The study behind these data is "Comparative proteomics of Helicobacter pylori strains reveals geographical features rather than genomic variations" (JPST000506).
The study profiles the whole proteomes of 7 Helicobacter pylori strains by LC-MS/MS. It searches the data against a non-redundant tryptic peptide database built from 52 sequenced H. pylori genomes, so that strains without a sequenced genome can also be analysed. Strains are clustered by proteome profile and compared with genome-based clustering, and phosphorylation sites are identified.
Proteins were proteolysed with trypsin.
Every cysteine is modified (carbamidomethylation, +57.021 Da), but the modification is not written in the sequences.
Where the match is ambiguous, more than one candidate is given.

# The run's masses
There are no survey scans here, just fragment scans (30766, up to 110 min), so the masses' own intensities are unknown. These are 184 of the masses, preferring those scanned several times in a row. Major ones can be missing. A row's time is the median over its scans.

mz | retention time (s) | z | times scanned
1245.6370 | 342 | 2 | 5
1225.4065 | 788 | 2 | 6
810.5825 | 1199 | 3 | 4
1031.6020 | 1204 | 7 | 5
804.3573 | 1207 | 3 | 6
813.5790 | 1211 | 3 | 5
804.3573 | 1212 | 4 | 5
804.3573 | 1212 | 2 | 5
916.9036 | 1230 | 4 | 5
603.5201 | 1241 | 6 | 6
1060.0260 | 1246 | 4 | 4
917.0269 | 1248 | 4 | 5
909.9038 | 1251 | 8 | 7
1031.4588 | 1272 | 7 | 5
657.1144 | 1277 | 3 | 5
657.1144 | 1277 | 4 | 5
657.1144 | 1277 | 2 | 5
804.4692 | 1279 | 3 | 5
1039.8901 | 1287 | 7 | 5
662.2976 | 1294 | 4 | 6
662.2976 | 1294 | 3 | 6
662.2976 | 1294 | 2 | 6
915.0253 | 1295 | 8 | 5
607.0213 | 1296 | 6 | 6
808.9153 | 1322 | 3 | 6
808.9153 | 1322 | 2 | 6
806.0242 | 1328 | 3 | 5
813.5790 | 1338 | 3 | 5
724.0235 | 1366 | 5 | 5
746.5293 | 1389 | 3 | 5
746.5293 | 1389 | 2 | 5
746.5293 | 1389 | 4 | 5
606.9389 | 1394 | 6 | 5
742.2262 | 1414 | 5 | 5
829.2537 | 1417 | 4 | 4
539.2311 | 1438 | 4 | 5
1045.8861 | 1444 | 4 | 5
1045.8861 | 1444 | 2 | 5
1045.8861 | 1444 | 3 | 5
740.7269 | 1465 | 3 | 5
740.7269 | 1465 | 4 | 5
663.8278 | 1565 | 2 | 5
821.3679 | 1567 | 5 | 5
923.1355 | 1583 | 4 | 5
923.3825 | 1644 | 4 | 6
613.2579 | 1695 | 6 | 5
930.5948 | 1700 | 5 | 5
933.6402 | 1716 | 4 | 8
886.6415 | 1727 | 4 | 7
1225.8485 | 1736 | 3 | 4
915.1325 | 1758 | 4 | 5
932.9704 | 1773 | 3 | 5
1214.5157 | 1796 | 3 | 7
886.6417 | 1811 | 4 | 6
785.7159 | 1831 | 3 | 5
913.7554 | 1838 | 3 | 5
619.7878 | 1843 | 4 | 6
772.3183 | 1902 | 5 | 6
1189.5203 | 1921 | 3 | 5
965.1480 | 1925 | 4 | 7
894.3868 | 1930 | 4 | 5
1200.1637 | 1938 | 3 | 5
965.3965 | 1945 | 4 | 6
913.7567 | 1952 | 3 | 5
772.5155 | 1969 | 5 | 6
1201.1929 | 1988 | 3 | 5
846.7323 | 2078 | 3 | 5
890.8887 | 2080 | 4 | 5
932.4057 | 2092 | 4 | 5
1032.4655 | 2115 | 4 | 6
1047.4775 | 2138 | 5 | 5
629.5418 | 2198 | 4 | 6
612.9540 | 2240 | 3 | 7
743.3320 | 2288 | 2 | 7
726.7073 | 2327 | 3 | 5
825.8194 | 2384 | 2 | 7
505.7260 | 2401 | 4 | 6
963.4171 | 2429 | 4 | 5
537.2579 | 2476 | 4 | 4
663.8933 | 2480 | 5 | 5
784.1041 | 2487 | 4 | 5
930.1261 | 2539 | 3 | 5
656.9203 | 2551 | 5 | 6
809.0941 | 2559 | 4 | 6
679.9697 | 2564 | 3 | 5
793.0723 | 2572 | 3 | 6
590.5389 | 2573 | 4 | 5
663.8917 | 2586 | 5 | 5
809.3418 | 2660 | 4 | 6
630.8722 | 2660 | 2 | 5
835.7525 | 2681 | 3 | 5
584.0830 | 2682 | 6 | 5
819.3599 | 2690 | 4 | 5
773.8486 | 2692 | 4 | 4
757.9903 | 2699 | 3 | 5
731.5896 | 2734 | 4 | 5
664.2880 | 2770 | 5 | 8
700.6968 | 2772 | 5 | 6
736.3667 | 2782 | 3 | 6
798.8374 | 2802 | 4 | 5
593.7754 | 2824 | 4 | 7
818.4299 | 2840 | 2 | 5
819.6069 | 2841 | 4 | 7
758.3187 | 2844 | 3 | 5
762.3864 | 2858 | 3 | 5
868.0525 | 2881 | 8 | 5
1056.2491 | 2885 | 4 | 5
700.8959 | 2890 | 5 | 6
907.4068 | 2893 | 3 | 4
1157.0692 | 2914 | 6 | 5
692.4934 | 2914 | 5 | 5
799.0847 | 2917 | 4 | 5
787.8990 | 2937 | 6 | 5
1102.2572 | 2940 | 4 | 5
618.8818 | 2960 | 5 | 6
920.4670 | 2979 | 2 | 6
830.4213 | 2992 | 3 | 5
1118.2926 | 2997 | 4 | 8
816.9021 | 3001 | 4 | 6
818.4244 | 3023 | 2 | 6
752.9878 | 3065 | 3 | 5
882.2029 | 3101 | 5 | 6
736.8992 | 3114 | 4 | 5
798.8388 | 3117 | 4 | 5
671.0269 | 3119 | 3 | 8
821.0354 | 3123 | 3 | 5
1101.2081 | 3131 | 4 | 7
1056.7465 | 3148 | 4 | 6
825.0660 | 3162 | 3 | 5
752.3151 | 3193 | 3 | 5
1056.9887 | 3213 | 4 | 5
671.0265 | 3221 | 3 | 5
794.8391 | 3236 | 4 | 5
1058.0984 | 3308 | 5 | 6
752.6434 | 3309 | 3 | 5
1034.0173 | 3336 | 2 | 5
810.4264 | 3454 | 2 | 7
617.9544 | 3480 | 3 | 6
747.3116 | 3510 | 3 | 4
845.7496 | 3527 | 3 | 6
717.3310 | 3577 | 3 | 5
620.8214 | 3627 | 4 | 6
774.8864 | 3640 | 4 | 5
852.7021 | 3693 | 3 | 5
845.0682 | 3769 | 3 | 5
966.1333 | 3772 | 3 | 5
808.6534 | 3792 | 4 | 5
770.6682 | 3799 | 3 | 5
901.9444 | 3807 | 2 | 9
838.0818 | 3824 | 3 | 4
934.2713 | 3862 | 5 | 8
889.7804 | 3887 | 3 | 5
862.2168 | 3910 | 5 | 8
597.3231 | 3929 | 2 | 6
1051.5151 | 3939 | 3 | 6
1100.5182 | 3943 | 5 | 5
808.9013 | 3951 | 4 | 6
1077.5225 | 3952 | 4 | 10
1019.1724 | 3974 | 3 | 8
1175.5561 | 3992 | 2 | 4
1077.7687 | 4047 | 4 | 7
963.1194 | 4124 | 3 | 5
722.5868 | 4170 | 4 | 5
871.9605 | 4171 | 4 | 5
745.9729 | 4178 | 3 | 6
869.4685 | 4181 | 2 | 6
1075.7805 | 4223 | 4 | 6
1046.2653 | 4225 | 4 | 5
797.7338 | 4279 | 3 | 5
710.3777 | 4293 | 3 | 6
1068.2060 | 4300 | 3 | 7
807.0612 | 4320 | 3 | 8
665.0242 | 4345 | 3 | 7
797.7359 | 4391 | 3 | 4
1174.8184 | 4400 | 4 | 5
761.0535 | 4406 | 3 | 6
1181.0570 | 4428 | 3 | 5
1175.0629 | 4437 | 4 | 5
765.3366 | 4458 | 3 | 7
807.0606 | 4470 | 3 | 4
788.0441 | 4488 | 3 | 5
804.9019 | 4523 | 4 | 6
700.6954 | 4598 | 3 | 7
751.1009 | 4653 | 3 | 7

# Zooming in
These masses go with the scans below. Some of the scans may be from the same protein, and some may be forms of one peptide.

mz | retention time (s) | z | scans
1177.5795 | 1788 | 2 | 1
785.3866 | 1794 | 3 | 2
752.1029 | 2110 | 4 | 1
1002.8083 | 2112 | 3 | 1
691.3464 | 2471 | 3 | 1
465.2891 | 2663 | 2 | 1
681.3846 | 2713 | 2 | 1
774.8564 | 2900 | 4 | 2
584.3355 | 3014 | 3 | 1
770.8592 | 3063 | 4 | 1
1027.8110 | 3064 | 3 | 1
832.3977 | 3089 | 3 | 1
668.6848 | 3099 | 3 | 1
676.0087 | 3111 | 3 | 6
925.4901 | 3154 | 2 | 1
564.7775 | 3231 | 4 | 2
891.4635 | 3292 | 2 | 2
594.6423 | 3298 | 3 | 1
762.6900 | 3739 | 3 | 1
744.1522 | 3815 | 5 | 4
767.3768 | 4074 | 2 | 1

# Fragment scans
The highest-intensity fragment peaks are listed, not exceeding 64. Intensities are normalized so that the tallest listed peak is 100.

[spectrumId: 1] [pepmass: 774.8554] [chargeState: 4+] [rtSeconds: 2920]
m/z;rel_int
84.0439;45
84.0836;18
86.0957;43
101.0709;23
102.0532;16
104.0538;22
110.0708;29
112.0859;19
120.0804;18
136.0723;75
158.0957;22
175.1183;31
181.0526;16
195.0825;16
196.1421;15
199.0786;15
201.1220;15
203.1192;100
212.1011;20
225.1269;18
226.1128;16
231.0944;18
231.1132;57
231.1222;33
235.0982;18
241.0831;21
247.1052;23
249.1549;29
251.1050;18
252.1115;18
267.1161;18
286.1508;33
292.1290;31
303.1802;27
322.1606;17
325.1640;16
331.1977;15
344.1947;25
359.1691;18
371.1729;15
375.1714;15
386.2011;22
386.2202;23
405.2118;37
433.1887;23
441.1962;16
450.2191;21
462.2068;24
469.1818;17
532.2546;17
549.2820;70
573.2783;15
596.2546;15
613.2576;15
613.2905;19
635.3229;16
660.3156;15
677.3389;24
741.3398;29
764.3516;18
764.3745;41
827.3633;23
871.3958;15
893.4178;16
Sequence: MVLYQITEQNFNHSFSAEESQYM[Oxidation]QR (confidence 0.90)
From: Peptidylprolyl isomerase (F7218_04270, A0A7K1P075)
Assigned peaks: 84.0439 is imm E-H2O; 86.0957 is imm L/I; 101.0709 is imm Q; 104.0538 is imm M; 110.0708 is imm H; 112.0859 is imm R-NH3; 120.0804 is imm F; 175.1183 is y1; 203.1192 is a2; 231.1132 is b2; 286.1508 is y2-NH3; 303.1802 is y2; 344.1947 is b3; 371.1729 is y5++; 405.2118 is internal LYQ; 433.1887 is y3-NH3; 450.2191 is y3; 549.2820 is y4-CH4SO; 596.2546 is y4-NH3; 635.3229 is b5; 677.3389 is y5-CH4SO; 741.3398 is y5; 764.3745 is y6-CH4SO; 893.4178 is y7-CH4SO

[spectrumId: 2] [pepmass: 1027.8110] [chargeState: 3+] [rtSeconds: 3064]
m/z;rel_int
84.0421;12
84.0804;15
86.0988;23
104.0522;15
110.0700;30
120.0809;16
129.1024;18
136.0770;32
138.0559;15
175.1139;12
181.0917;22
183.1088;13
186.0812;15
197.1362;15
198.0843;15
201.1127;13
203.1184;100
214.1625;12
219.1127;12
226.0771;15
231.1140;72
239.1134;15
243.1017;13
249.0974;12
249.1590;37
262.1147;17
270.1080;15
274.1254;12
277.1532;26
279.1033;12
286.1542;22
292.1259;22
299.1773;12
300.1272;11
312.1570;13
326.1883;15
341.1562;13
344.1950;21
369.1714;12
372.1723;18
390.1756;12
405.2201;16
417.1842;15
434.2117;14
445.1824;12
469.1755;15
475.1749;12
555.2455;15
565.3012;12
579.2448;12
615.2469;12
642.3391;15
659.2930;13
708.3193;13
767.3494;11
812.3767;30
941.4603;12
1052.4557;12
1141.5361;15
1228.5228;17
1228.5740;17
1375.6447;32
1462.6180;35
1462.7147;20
Sequence: MVLYQITEQNFNHSFSAEESQYMQR isolated at M+1 (confidence 0.60)
From: Peptidylprolyl isomerase (F7218_04270, A0A7K1P075), if the peptide is right
Assigned peaks: 86.0988 is imm L/I; 104.0522 is imm M; 110.0700 is imm H; 120.0809 is imm F; 136.0770 is imm Y; 203.1184 is a2; 231.1140 is b2; 286.1542 is y2-NH3; 326.1883 is b3-H2O; 344.1950 is b3; 390.1756 is internal QNF; 417.1842 is y3-NH3; 434.2117 is y3; 708.3193 is y5-NH3; 812.3767 is y6; 1052.4557 is y8-H2O; 1228.5228 is y10; 1462.6180 is y12

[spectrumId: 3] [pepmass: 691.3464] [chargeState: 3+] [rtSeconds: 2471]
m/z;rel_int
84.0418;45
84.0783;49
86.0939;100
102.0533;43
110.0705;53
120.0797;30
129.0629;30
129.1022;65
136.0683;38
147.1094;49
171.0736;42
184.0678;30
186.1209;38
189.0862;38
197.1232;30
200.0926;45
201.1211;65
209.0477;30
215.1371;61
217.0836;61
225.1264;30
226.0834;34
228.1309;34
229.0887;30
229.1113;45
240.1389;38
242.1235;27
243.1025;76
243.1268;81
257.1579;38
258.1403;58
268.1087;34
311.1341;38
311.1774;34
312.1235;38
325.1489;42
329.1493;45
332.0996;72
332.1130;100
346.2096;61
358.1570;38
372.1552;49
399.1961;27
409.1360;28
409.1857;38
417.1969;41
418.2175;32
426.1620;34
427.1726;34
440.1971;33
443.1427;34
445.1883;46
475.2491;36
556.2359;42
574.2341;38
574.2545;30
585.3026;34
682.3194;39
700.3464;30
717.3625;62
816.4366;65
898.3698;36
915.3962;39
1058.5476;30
Sequence: TDDLELNNVEIVNQEAQK (confidence 0.99)
From: Uncharacterized protein (CV728_00380, A0A0B2EVQ1)
Assigned peaks: 86.0939 is imm L/I; 129.1022 is y1-H2O; 189.0862 is a2; 217.0836 is b2; 258.1403 is y2-NH3; 332.1130 is b3; 346.2096 is y3; 417.1969 is a4; 445.1883 is b4; 475.2491 is y4; 556.2359 is b5-H2O; 574.2341 is b5; 585.3026 is y5-H2O; 717.3625 is y6; 816.4366 is y7; 898.3698 is b8-NH3; 915.3962 is b8; 1058.5476 is y9

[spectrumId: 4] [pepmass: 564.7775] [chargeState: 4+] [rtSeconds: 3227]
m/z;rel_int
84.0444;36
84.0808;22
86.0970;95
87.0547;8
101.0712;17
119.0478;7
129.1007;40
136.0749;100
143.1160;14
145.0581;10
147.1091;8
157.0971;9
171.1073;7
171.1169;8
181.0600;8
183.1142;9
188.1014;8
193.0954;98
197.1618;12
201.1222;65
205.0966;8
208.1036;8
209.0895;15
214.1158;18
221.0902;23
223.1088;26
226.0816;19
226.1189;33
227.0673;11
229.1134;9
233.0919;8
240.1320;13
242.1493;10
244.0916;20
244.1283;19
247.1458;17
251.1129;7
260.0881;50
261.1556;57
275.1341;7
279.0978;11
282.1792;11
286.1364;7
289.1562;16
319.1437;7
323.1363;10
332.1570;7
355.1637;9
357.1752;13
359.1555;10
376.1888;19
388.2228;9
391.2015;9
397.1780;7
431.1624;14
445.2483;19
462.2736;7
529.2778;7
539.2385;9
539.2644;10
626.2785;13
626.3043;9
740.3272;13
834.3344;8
Sequence: GYLGVGLQDLSGDLQNSYDNK (confidence 0.90)
From: DegQ family serine endoprotease (HK440_03025, A0A293VDS8)
Assigned peaks: 84.0444 is imm Q-NH3; 84.0808 is imm K-NH3; 86.0970 is imm L/I; 87.0547 is imm N; 101.0712 is imm Q; 129.1007 is y1-H2O; 136.0749 is imm Y; 193.0954 is a2; 221.0902 is b2; 244.1283 is y2-NH3; 260.0881 is internal SGD; 261.1556 is y2; 357.1752 is internal LQD; 359.1555 is y3-NH3; 376.1888 is y3; 391.2015 is b4; 529.2778 is b6-H2O; 539.2385 is y4; 626.2785 is y5; 740.3272 is y6

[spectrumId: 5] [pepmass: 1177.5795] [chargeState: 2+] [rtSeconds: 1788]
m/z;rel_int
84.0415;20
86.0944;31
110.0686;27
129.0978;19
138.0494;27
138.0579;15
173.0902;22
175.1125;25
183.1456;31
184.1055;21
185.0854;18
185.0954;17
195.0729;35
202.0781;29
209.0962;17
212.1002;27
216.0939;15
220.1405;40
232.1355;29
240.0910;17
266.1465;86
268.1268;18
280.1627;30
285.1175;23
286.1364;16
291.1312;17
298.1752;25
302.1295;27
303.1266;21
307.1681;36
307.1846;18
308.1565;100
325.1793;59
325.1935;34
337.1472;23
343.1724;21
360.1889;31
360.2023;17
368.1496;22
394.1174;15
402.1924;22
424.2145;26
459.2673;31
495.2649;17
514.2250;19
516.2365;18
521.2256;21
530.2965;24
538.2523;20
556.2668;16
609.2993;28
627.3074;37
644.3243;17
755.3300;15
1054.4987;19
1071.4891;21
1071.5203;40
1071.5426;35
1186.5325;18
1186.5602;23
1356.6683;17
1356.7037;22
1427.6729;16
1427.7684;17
Sequence: NPISGSAVNSAGIDNNQANAVQGR (confidence 0.90)
From: Outer membrane protein (BB406_06475, A0AAE5U887)
Assigned peaks: 86.0944 is imm L/I; 184.1055 is a2; 195.0729 is b2-NH3; 212.1002 is b2; 280.1627 is internal PIS-H2O; 286.1364 is internal GID; 298.1752 is internal PIS; 303.1266 is internal SGSA; 308.1565 is b3-NH3; 325.1935 is b3; 343.1724 is y3-NH3; 360.2023 is y3; 459.2673 is y4; 530.2965 is y5; 538.2523 is b6-H2O; 556.2668 is b6; 609.2993 is b7-H2O; 627.3074 is b7; 1054.4987 is y10-NH3; 1071.5203 is y10; 1186.5602 is y11; 1356.6683 is y13; 1427.6729 is y14

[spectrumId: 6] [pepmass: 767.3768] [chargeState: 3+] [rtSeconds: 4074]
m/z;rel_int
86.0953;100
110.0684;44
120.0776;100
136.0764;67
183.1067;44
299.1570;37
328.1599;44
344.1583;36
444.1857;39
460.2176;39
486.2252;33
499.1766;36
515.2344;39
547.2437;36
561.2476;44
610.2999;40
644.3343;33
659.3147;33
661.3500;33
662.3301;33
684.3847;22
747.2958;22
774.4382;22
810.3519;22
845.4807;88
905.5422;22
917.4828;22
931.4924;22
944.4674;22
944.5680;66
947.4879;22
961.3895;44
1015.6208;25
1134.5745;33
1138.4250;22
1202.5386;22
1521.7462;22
Sequence: unidentified

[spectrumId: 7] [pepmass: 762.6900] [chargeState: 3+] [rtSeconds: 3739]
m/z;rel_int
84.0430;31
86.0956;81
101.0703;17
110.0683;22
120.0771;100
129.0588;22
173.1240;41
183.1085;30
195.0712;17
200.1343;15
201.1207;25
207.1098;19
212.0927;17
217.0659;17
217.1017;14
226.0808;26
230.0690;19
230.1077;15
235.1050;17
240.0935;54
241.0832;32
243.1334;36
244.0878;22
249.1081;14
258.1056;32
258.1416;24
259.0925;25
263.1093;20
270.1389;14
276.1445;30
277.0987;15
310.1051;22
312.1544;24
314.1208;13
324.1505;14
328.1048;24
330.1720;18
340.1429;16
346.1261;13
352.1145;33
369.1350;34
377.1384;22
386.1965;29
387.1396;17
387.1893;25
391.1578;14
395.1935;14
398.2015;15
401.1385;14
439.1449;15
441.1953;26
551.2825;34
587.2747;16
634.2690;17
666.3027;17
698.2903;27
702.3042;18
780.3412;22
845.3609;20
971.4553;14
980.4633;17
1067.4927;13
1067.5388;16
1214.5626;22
Sequence: EQEESLENIFSSLNDFQEK (confidence 0.90)
From: TonB C-terminal domain-containing protein (HG562_05480, A0AAE7TRK9)
Assigned peaks: 84.0430 is imm E-H2O; 86.0956 is imm L/I; 101.0703 is imm Q; 240.0935 is b2-H2O; 241.0832 is b2-NH3; 258.1056 is b2; 258.1416 is y2-H2O; 276.1445 is y4++; 369.1350 is b3-H2O; 386.1965 is y3-H2O; 387.1893 is y3-NH3; 391.1578 is internal DFQ; 551.2825 is y4; 666.3027 is y5; 698.2903 is b6-H2O; 780.3412 is y6; 845.3609 is b7; 980.4633 is y8; 1067.4927 is y9; 1214.5626 is y10

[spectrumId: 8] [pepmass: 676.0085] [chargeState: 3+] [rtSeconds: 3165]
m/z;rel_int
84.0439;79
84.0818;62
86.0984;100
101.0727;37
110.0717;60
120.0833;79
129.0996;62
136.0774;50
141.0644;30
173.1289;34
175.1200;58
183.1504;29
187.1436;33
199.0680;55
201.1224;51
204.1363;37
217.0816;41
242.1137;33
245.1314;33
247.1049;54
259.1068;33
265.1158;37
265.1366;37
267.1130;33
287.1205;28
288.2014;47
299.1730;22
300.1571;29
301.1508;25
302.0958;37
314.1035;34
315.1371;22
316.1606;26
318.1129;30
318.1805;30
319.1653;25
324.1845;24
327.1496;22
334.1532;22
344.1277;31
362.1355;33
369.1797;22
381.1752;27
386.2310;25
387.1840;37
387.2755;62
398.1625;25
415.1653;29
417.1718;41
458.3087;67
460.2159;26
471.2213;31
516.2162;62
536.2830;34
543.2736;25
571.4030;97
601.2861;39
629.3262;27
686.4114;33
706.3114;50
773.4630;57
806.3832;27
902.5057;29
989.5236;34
Sequence: EYSATLVGTDSESDLAVIR (confidence 0.99)
From: DegQ family serine endoprotease (HK440_03025, A0A293VDS8)
Assigned peaks: 84.0439 is imm E-H2O; 86.0984 is imm L/I; 136.0774 is imm Y; 175.1200 is y1; 265.1158 is a2; 288.2014 is y2; 300.1571 is internal DLA; 362.1355 is b3-H2O; 387.2755 is y3; 458.3087 is y4; 571.4030 is y5; 686.4114 is y6; 773.4630 is y7; 902.5057 is y8; 989.5236 is y9

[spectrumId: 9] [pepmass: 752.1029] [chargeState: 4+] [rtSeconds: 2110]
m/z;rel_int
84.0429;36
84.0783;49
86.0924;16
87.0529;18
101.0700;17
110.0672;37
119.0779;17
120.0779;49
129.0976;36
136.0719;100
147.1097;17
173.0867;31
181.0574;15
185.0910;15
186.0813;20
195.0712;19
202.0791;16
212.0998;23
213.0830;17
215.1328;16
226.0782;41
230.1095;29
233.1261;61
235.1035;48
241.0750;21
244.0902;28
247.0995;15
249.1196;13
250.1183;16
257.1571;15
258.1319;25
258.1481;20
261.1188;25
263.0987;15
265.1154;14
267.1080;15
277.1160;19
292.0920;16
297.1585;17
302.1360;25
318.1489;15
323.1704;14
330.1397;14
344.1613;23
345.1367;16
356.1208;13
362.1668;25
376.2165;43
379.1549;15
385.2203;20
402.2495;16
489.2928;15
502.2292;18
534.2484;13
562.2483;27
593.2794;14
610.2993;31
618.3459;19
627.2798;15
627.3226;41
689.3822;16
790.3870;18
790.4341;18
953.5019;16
Sequence: KANAQNYTTQDFEENNSPYTAEITQK (confidence 0.90)
From: Peptidylprolyl isomerase (F7218_04270, A0A7K1P075)
Assigned peaks: 101.0700 is imm Q; 258.1481 is y2-NH3; 297.1585 is b3-NH3; 302.1360 is internal TAE; 376.2165 is y3; 385.2203 is b4; 562.2483 is internal PYTAE; 610.2993 is b6-NH3; 618.3459 is y5; 627.3226 is b6; 689.3822 is y6; 790.3870 is b7; 790.4341 is y7; 953.5019 is y8

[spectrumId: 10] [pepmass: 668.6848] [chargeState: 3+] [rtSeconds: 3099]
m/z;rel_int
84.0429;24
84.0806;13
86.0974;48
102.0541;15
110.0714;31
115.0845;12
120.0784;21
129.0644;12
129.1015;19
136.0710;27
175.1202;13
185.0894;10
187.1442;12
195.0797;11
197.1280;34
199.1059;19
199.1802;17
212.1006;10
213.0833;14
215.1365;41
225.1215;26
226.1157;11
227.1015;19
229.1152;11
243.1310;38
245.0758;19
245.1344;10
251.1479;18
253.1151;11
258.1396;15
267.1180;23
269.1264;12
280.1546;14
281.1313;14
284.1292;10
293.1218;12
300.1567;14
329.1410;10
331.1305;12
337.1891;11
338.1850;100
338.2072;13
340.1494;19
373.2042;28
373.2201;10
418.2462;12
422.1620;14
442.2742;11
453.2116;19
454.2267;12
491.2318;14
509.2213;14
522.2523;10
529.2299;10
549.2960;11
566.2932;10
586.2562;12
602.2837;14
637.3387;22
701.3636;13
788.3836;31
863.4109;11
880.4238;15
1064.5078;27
Sequence: ELLELAGTLPSNEAIDYR (confidence 0.90)
From: DUF1104 domain-containing protein (HPKE_08850, A0A7G1HTA1)
Assigned peaks: 86.0974 is imm L/I; 102.0541 is a1; 175.1202 is y1; 225.1215 is b2-H2O; 300.1567 is internal AID; 338.1850 is y2; 338.2072 is b3-H2O; 453.2116 is y3; 566.2932 is y4; 637.3387 is y5; 880.4238 is y7; 1064.5078 is y9

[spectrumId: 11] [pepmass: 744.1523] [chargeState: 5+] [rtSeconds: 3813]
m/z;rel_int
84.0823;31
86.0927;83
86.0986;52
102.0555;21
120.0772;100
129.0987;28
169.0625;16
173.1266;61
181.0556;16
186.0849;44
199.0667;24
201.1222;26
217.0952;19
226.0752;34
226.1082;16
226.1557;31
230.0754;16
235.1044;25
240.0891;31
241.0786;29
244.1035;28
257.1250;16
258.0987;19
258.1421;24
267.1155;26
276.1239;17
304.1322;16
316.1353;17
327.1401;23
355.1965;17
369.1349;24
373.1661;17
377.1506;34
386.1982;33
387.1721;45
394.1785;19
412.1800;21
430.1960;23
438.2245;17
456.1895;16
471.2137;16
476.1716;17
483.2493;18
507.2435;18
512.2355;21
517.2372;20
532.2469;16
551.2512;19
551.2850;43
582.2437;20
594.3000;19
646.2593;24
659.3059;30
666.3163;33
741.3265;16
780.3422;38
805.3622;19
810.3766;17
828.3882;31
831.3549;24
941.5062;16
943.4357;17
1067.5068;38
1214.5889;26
Against scan 7, this peptide measures about 1430.68 Da heavier. The peaks in common include scan 7's y4, y5, y9 and y10.
Sequence: NATDKEGDFIDPKEQEESLENIFSSLNDFQEK (confidence 0.90)
From: TonB C-terminal domain-containing protein (HG562_05480, A0AAE7TRK9)
Assigned peaks: 84.0823 is imm K-NH3; 86.0986 is imm L/I; 102.0555 is imm E; 169.0625 is b2-NH3; 186.0849 is b2; 257.1250 is b5-NH3++; 258.1421 is y2-H2O; 377.1506 is internal NDF; 386.1982 is y3-H2O; 430.1960 is internal DKEG; 438.2245 is y7-H2O++; 551.2850 is y4; 659.3059 is b6; 666.3163 is y5; 831.3549 is b8; 1067.5068 is y9; 1214.5889 is y10

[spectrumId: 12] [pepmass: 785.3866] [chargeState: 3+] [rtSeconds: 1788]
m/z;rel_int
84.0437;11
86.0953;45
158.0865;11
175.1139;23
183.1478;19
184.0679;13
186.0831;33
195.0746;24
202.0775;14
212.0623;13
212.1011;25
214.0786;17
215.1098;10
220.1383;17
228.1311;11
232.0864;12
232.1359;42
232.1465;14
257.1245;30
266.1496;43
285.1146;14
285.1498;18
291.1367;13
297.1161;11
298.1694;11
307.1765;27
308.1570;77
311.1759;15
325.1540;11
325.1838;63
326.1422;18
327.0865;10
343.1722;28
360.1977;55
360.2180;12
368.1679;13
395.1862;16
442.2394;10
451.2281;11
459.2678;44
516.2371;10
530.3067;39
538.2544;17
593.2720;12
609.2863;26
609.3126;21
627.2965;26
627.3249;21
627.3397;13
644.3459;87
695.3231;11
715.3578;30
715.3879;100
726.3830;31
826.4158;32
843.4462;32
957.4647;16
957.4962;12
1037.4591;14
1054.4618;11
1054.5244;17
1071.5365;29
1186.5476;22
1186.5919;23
The same neutral mass as scan 5, at another charge and at about the same time. The peaks in common include scan 5's b2, y3, y4, y5, y10 and y11.
Sequence: NPISGSAVNSAGIDNNQANAVQGR (confidence 0.99)
From: Outer membrane protein (BB406_06475, A0AAE5U887)
Assigned peaks: 84.0437 is imm Q-NH3; 86.0953 is imm L/I; 195.0746 is b2-NH3; 212.1011 is b2; 215.1098 is y2-NH3; 232.1359 is y2; 257.1245 is internal ANA; 307.1765 is b3-H2O; 308.1570 is b3-NH3; 325.1838 is b3; 343.1722 is y3-NH3; 360.1977 is y3; 395.1862 is b4-NH3; 442.2394 is y4-NH3; 451.2281 is b5-H2O; 459.2678 is y4; 530.3067 is y5; 538.2544 is b6-H2O; 627.3249 is y6-NH3; 644.3459 is y6; 715.3879 is y7; 726.3830 is b8; 826.4158 is y8-NH3; 843.4462 is y8; 957.4962 is y9; 1071.5365 is y10; 1186.5476 is y11

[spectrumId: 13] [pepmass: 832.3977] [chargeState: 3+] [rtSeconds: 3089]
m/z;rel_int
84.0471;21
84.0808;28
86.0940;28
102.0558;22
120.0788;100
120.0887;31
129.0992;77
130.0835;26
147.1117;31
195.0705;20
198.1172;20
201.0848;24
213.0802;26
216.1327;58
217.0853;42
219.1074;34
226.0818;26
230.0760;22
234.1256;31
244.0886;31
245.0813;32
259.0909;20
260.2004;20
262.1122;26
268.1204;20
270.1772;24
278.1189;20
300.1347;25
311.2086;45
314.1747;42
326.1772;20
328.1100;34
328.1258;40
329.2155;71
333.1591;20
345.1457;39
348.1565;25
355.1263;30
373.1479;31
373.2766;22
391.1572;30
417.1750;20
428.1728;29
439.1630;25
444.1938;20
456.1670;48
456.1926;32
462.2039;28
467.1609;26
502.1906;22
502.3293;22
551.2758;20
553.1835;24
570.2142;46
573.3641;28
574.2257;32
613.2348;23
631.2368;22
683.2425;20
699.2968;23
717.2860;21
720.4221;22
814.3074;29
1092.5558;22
Sequence: SKIPDDQNFNDEEENFAELLK (confidence 0.90)
From: a variant or close relative of Small ribosomal subunit protein bS1 (rpsA, P56008)
Assigned peaks: 84.0808 is imm K-NH3; 86.0940 is imm L/I; 102.0558 is imm E; 120.0788 is imm F; 130.0835 is y1-NH3; 147.1117 is y1; 216.1327 is b2; 260.2004 is y2; 311.2086 is b3-H2O; 328.1100 is internal PDD; 329.2155 is b3; 373.1479 is internal ENF-H2O; 373.2766 is y3; 391.1572 is internal ENF; 456.1670 is internal PDDQ; 502.3293 is y4; 570.2142 is internal PDDQN; 573.3641 is y5; 720.4221 is y6; 1092.5558 is y9

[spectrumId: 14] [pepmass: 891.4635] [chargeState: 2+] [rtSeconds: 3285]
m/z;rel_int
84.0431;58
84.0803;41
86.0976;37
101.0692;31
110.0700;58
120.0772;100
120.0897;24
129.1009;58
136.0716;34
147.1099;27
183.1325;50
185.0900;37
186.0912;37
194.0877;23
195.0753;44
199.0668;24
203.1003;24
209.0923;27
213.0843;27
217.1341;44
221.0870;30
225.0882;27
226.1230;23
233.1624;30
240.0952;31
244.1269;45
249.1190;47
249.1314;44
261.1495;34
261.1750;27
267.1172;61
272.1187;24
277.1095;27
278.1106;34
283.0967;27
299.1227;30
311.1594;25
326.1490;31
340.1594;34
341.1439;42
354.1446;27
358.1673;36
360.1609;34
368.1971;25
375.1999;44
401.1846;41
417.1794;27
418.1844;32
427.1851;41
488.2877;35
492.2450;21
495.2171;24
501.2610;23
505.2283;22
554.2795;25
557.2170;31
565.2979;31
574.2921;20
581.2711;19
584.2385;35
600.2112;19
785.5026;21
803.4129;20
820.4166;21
Sequence: FEQNTETFLALLNNK (confidence 0.90)
From: Transporter substrate-binding domain-containing protein (HK440_06490, A0AAE7DUN6)
Assigned peaks: 84.0431 is imm E-H2O; 84.0803 is imm K-NH3; 86.0976 is imm L/I; 129.1009 is y1-H2O; 147.1099 is y1; 244.1269 is y2-NH3; 249.1190 is a2; 358.1673 is y3-NH3; 375.1999 is y3; 488.2877 is y4; 785.5026 is y7

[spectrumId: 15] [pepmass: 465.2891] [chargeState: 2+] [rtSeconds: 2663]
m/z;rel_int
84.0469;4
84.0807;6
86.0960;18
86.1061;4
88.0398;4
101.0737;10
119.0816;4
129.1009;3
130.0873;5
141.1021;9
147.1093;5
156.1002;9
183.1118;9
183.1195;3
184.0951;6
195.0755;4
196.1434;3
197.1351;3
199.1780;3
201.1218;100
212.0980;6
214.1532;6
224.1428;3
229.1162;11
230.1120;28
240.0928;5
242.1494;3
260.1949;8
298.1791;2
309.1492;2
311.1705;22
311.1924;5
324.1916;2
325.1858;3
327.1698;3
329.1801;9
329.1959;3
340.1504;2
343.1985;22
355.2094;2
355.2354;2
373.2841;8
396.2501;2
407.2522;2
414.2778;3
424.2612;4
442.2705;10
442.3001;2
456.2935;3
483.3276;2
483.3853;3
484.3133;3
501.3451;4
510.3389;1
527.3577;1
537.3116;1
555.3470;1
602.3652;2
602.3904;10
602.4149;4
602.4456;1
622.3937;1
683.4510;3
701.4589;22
Sequence: DIVTQLIK (confidence 0.99)
From: DegQ family serine endoprotease (HK440_03025, A0A293VDS8)
Assigned peaks: 84.0807 is imm K-NH3; 86.0960 is imm L/I; 88.0398 is a1; 130.0873 is y1-NH3; 201.1218 is a2; 229.1162 is b2; 242.1494 is internal QL; 260.1949 is y2; 325.1858 is internal TQL-H2O; 343.1985 is internal TQL; 355.2354 is internal QLI; 373.2841 is y3; 442.2705 is internal IVTQ; 483.3276 is y4-H2O; 484.3133 is y4-NH3; 501.3451 is y4; 602.3904 is y5; 683.4510 is y6-H2O; 701.4589 is y6

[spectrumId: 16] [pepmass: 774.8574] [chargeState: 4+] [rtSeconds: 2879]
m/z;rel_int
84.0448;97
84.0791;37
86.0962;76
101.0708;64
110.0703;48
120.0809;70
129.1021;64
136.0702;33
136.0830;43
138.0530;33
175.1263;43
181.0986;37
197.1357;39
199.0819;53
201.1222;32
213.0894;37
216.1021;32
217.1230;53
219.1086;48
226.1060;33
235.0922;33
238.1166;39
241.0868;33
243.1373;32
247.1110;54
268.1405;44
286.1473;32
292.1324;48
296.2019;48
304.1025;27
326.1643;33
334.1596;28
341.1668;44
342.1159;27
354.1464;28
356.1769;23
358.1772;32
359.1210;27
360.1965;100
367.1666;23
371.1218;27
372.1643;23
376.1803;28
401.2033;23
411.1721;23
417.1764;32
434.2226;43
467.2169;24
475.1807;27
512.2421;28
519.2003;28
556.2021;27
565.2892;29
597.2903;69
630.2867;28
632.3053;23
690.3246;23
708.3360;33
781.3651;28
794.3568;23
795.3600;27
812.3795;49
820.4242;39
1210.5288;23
Sequence: M[Oxidation]VLYQITEQNFNHSFSAEESQYMQR (confidence 0.60)
From: Peptidylprolyl isomerase (F7218_04270, A0A7K1P075), if the peptide is right
Assigned peaks: 84.0448 is imm E-H2O; 86.0962 is imm L/I; 101.0708 is imm Q; 110.0703 is imm H; 120.0809 is imm F; 247.1110 is b2; 286.1473 is y2-NH3; 296.2019 is b3-CH4SO; 360.1965 is b3; 434.2226 is y3; 597.2903 is y4; 794.3568 is y6-H2O; 795.3600 is y6-NH3; 812.3795 is y6; 1210.5288 is y10-H2O

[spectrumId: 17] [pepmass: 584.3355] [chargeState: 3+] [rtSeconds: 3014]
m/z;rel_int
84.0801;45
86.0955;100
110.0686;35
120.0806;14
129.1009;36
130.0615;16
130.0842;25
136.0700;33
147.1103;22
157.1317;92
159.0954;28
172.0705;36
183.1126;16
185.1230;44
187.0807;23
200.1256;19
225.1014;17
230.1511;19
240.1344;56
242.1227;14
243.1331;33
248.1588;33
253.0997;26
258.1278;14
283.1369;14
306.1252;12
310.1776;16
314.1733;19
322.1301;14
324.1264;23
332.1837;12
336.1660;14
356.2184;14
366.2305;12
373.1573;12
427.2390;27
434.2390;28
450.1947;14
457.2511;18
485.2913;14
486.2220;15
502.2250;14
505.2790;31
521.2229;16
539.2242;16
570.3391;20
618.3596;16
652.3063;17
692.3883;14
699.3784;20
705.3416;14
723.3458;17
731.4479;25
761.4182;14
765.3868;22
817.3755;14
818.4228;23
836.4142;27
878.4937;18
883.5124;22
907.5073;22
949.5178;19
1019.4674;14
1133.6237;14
Sequence: AIALAHDNTLLLAWTK (confidence 0.90)
From: a variant or close relative of Transporter substrate-binding domain-containing protein (HK440_06490, A0AAE7DUN6)
Assigned peaks: 84.0801 is imm K-NH3; 86.0955 is imm L/I; 110.0686 is imm H; 129.1009 is y1-H2O; 130.0842 is y1-NH3; 147.1103 is y1; 157.1317 is a2; 230.1511 is y2-H2O; 248.1588 is y2; 366.2305 is y6++; 434.2390 is y3; 505.2790 is y4; 618.3596 is y5; 731.4479 is y6; 1133.6237 is b11

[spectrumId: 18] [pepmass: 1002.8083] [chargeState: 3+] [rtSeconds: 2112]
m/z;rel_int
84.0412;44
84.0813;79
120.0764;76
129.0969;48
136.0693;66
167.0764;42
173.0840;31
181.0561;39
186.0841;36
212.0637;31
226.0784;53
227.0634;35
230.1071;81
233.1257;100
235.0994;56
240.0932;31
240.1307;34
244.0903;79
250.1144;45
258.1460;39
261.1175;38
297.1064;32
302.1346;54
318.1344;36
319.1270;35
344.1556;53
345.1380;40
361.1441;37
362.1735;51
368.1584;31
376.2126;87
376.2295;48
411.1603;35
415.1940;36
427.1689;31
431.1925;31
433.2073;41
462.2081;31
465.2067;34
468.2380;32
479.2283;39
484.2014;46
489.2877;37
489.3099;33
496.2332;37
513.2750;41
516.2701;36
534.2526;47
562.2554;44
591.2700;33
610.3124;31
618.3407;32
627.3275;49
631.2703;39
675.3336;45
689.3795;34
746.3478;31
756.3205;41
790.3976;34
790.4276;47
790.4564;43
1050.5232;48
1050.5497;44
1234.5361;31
Sequence: KANAQNYTTQDFEENNSPYTAEITQK isolated at M+1 (confidence 0.75) or KANAQNYTTQDFEEN[Deamidated]NSPYTAEITQK (confidence 0.05)
The 1 Da shift has two readings: isotope or deamidation.
From: Peptidylprolyl isomerase (F7218_04270, A0A7K1P075), if the peptide is right
Assigned peaks for the first candidate: 84.0813 is imm K-NH3; 258.1460 is y2-NH3; 376.2126 is y3; 468.2380 is y8-H2O++; 489.3099 is y4; 513.2750 is b5; 618.3407 is y5; 627.3275 is b6; 689.3795 is y6; 790.3976 is b7; 790.4276 is y7; 1050.5497 is y9

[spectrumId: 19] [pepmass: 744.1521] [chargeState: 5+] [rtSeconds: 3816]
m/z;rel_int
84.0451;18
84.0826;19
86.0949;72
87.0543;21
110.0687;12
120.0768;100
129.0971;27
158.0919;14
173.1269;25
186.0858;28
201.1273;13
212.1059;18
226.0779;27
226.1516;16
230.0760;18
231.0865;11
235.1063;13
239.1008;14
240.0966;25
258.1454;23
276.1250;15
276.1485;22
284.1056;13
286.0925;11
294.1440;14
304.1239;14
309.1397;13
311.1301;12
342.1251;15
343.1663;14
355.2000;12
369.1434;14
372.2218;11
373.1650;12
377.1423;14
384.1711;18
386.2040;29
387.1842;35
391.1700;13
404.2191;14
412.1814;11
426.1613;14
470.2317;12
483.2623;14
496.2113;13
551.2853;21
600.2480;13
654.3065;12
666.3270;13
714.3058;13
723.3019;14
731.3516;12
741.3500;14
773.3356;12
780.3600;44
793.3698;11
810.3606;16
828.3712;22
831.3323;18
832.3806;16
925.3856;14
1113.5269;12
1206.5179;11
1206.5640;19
Sequence: NATDKEGDFIDPKEQEESLENIFSSLNDFQEK (confidence 0.60)
From: TonB C-terminal domain-containing protein (HG562_05480, A0AAE7TRK9), if the peptide is right
Assigned peaks: 84.0451 is imm E-H2O; 84.0826 is imm K-NH3; 86.0949 is imm L/I; 87.0543 is a1; 158.0919 is a2; 186.0858 is b2; 258.1454 is y2-H2O; 276.1485 is y4++; 355.2000 is internal PKE; 386.2040 is y3-H2O; 387.1842 is y3-NH3; 404.2191 is y3; 483.2623 is internal PKEQ; 551.2853 is y4; 741.3500 is internal PKEQEE; 780.3600 is y6; 831.3323 is b8; 1206.5179 is b11

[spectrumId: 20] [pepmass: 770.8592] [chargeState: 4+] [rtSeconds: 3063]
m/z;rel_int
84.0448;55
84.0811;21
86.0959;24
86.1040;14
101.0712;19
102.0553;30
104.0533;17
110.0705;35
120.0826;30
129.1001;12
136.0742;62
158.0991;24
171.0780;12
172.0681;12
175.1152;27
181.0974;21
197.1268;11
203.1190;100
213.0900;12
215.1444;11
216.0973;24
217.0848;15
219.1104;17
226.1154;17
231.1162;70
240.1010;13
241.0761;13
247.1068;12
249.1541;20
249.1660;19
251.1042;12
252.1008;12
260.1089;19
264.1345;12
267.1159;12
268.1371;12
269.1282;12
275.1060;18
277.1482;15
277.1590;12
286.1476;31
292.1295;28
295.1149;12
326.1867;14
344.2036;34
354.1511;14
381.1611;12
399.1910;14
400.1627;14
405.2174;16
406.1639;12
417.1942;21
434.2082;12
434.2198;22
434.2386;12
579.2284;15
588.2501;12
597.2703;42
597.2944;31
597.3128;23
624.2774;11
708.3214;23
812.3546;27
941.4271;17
Sequence: MVLYQITEQNFNHSFSAEESQYMQR (confidence 0.60)
From: Peptidylprolyl isomerase (F7218_04270, A0A7K1P075), if the peptide is right
Assigned peaks: 84.0448 is imm E-H2O; 86.0959 is imm L/I; 101.0712 is imm Q; 102.0553 is imm E; 104.0533 is imm M; 110.0705 is imm H; 120.0826 is imm F; 136.0742 is imm Y; 203.1190 is a2; 231.1162 is b2; 286.1476 is y2-NH3; 326.1867 is b3-H2O; 344.2036 is b3; 405.2174 is internal LYQ; 417.1942 is y3-NH3; 434.2198 is y3; 597.2703 is y4; 708.3214 is y5-NH3; 941.4271 is y7

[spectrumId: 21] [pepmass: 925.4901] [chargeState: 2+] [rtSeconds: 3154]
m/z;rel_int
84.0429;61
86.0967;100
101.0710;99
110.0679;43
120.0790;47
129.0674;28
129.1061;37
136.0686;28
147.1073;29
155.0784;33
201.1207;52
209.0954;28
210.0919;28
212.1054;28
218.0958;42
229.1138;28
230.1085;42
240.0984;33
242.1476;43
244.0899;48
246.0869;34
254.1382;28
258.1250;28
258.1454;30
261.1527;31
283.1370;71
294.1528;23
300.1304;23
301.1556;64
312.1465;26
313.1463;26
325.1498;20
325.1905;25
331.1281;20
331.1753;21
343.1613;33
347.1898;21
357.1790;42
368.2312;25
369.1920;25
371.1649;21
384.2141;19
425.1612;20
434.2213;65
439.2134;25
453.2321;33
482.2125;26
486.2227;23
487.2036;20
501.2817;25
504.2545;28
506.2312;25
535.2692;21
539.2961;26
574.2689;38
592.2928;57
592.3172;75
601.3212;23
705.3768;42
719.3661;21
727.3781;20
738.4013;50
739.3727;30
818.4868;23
Sequence: ATQIFDQLDLIGTSAEK (confidence 0.90)
From: a variant or close relative of Chemotaxis protein (HG562_00790, A0AAE7PHN8)
Assigned peaks: 84.0429 is imm E-H2O; 86.0967 is imm L/I; 101.0710 is imm Q; 120.0790 is imm F; 258.1454 is y2-H2O; 283.1370 is b3-H2O; 301.1556 is b3; 347.1898 is y3; 434.2213 is y4; 535.2692 is y5; 592.2928 is y6; 705.3768 is y7

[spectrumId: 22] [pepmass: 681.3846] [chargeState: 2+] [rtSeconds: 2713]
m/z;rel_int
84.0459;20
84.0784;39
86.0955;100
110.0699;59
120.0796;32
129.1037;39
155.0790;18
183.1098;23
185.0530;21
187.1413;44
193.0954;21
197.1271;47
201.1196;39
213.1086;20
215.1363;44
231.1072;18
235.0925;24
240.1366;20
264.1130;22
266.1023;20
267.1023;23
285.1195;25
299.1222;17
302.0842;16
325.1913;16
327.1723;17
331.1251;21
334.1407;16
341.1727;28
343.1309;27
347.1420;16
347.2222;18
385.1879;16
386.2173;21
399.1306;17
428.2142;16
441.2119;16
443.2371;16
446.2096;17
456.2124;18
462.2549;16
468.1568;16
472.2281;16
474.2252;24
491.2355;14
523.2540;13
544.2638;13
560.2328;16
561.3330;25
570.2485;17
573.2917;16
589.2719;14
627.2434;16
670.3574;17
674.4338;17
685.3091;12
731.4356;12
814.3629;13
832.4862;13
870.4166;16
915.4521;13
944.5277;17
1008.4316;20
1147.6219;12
Sequence: LTLDSTGIVDSIK (confidence 0.99)
From: Efflux transporter periplasmic adaptor subunit (B0X69_03405, A0A2A6T680)
Assigned peaks: 86.0955 is imm L/I; 129.1037 is y1-H2O; 187.1413 is a2; 197.1271 is b2-H2O; 215.1363 is b2; 347.2222 is y3; 462.2549 is y4; 561.3330 is y5; 731.4356 is y7; 832.4862 is y8; 1147.6219 is y11

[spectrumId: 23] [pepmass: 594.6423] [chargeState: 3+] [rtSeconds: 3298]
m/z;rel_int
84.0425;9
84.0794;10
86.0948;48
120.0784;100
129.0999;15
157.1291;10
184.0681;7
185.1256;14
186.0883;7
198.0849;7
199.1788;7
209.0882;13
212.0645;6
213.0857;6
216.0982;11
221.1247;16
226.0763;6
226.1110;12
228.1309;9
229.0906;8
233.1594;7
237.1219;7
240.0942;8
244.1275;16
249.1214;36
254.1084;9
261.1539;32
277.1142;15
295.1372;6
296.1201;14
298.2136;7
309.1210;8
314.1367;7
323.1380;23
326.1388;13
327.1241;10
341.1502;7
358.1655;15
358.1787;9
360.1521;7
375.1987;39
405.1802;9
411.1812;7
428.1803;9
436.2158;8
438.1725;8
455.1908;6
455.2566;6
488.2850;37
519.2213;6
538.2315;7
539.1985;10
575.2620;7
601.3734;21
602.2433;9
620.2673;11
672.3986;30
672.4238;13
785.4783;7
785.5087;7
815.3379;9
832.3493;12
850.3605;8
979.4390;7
Sequence: FEQNTETFLALLNNK (confidence 0.99)
From: Transporter substrate-binding domain-containing protein (HK440_06490, A0AAE7DUN6)
Assigned peaks: 84.0794 is imm K-NH3; 86.0948 is imm L/I; 120.0784 is imm F; 216.0982 is internal NT; 244.1275 is y2-NH3; 249.1214 is a2; 261.1539 is y2; 277.1142 is b2; 298.2136 is internal LAL; 358.1787 is y3-NH3; 375.1987 is y3; 405.1802 is b3; 488.2850 is y4; 519.2213 is b4; 601.3734 is y5; 620.2673 is b5; 672.3986 is y6; 785.4783 is y7; 832.3493 is b7-H2O; 850.3605 is b7

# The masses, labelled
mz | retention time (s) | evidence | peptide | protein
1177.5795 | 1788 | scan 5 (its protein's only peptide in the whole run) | NPISGSAVNSAGIDNNQANAVQGR | Outer membrane protein (A0AAE5U887) (rests on one peptide)
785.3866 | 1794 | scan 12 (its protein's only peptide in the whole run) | NPISGSAVNSAGIDNNQANAVQGR | Outer membrane protein (A0AAE5U887) (rests on one peptide)
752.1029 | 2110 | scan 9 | KANAQNYTTQDFEENNSPYTAEITQK | Peptidylprolyl isomerase (A0A7K1P075)
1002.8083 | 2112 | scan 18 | KANAQNYTTQDFEENNSPYTAEITQK isolated at M+1 (uncertain) | Peptidylprolyl isomerase (A0A7K1P075), if the peptide is right
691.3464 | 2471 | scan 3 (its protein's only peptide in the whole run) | TDDLELNNVEIVNQEAQK | Uncharacterized protein (A0A0B2EVQ1) (rests on one peptide)
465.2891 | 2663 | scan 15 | DIVTQLIK | DegQ family serine endoprotease (A0A293VDS8)
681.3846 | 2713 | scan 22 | LTLDSTGIVDSIK | Efflux transporter periplasmic adaptor subunit (A0A2A6T680)
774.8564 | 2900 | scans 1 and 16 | MVLYQITEQNFNHSFSAEESQYM[Oxidation]QR | Peptidylprolyl isomerase (A0A7K1P075)
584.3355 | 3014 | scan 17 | AIALAHDNTLLLAWTK | a variant or close relative of Transporter substrate-binding domain-containing protein (A0AAE7DUN6)
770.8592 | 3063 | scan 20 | MVLYQITEQNFNHSFSAEESQYMQR (uncertain) | Peptidylprolyl isomerase (A0A7K1P075), if the peptide is right
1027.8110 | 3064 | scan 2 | MVLYQITEQNFNHSFSAEESQYMQR isolated at M+1 (uncertain) | Peptidylprolyl isomerase (A0A7K1P075), if the peptide is right
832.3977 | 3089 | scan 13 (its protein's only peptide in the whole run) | SKIPDDQNFNDEEENFAELLK | a variant or close relative of rpsA (rests on one peptide)
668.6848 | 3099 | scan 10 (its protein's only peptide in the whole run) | ELLELAGTLPSNEAIDYR | DUF1104 domain-containing protein (A0A7G1HTA1) (rests on one peptide)
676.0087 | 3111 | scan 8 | EYSATLVGTDSESDLAVIR | DegQ family serine endoprotease (A0A293VDS8)
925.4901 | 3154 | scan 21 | ATQIFDQLDLIGTSAEK | a variant or close relative of Chemotaxis protein (A0AAE7PHN8)
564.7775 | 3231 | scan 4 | GYLGVGLQDLSGDLQNSYDNK | DegQ family serine endoprotease (A0A293VDS8)
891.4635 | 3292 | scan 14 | FEQNTETFLALLNNK | Transporter substrate-binding domain-containing protein (A0AAE7DUN6)
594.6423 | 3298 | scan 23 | FEQNTETFLALLNNK | Transporter substrate-binding domain-containing protein (A0AAE7DUN6)
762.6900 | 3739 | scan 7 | EQEESLENIFSSLNDFQEK | TonB C-terminal domain-containing protein (A0AAE7TRK9)
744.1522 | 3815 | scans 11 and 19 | NATDKEGDFIDPKEQEESLENIFSSLNDFQEK | TonB C-terminal domain-containing protein (A0AAE7TRK9)
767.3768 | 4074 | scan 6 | not assigned | -

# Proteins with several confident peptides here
- Scans 1 and 9: 2 peptides of Peptidylprolyl isomerase (F7218_04270, A0A7K1P075). These scans cover residues 296-321 and 434-458 of its 487 residues. Scans 2, 16, 18 and 20 may belong here too.
- Scans 4, 8 and 15: 3 peptides of DegQ family serine endoprotease (HK440_03025, A0A293VDS8). These scans cover residues 135-153, 261-268 and 275-295 of its 476 residues.
- Scans 7 and 11: 2 peptides of TonB C-terminal domain-containing protein (HG562_05480, A0AAE7TRK9). These scans cover residues 78-109 of its 269 residues. Scan 19 may belong here too.
- Scans 14, 17 and 23: 2 peptides of Transporter substrate-binding domain-containing protein (HK440_06490, A0AAE7DUN6) or of its close relatives.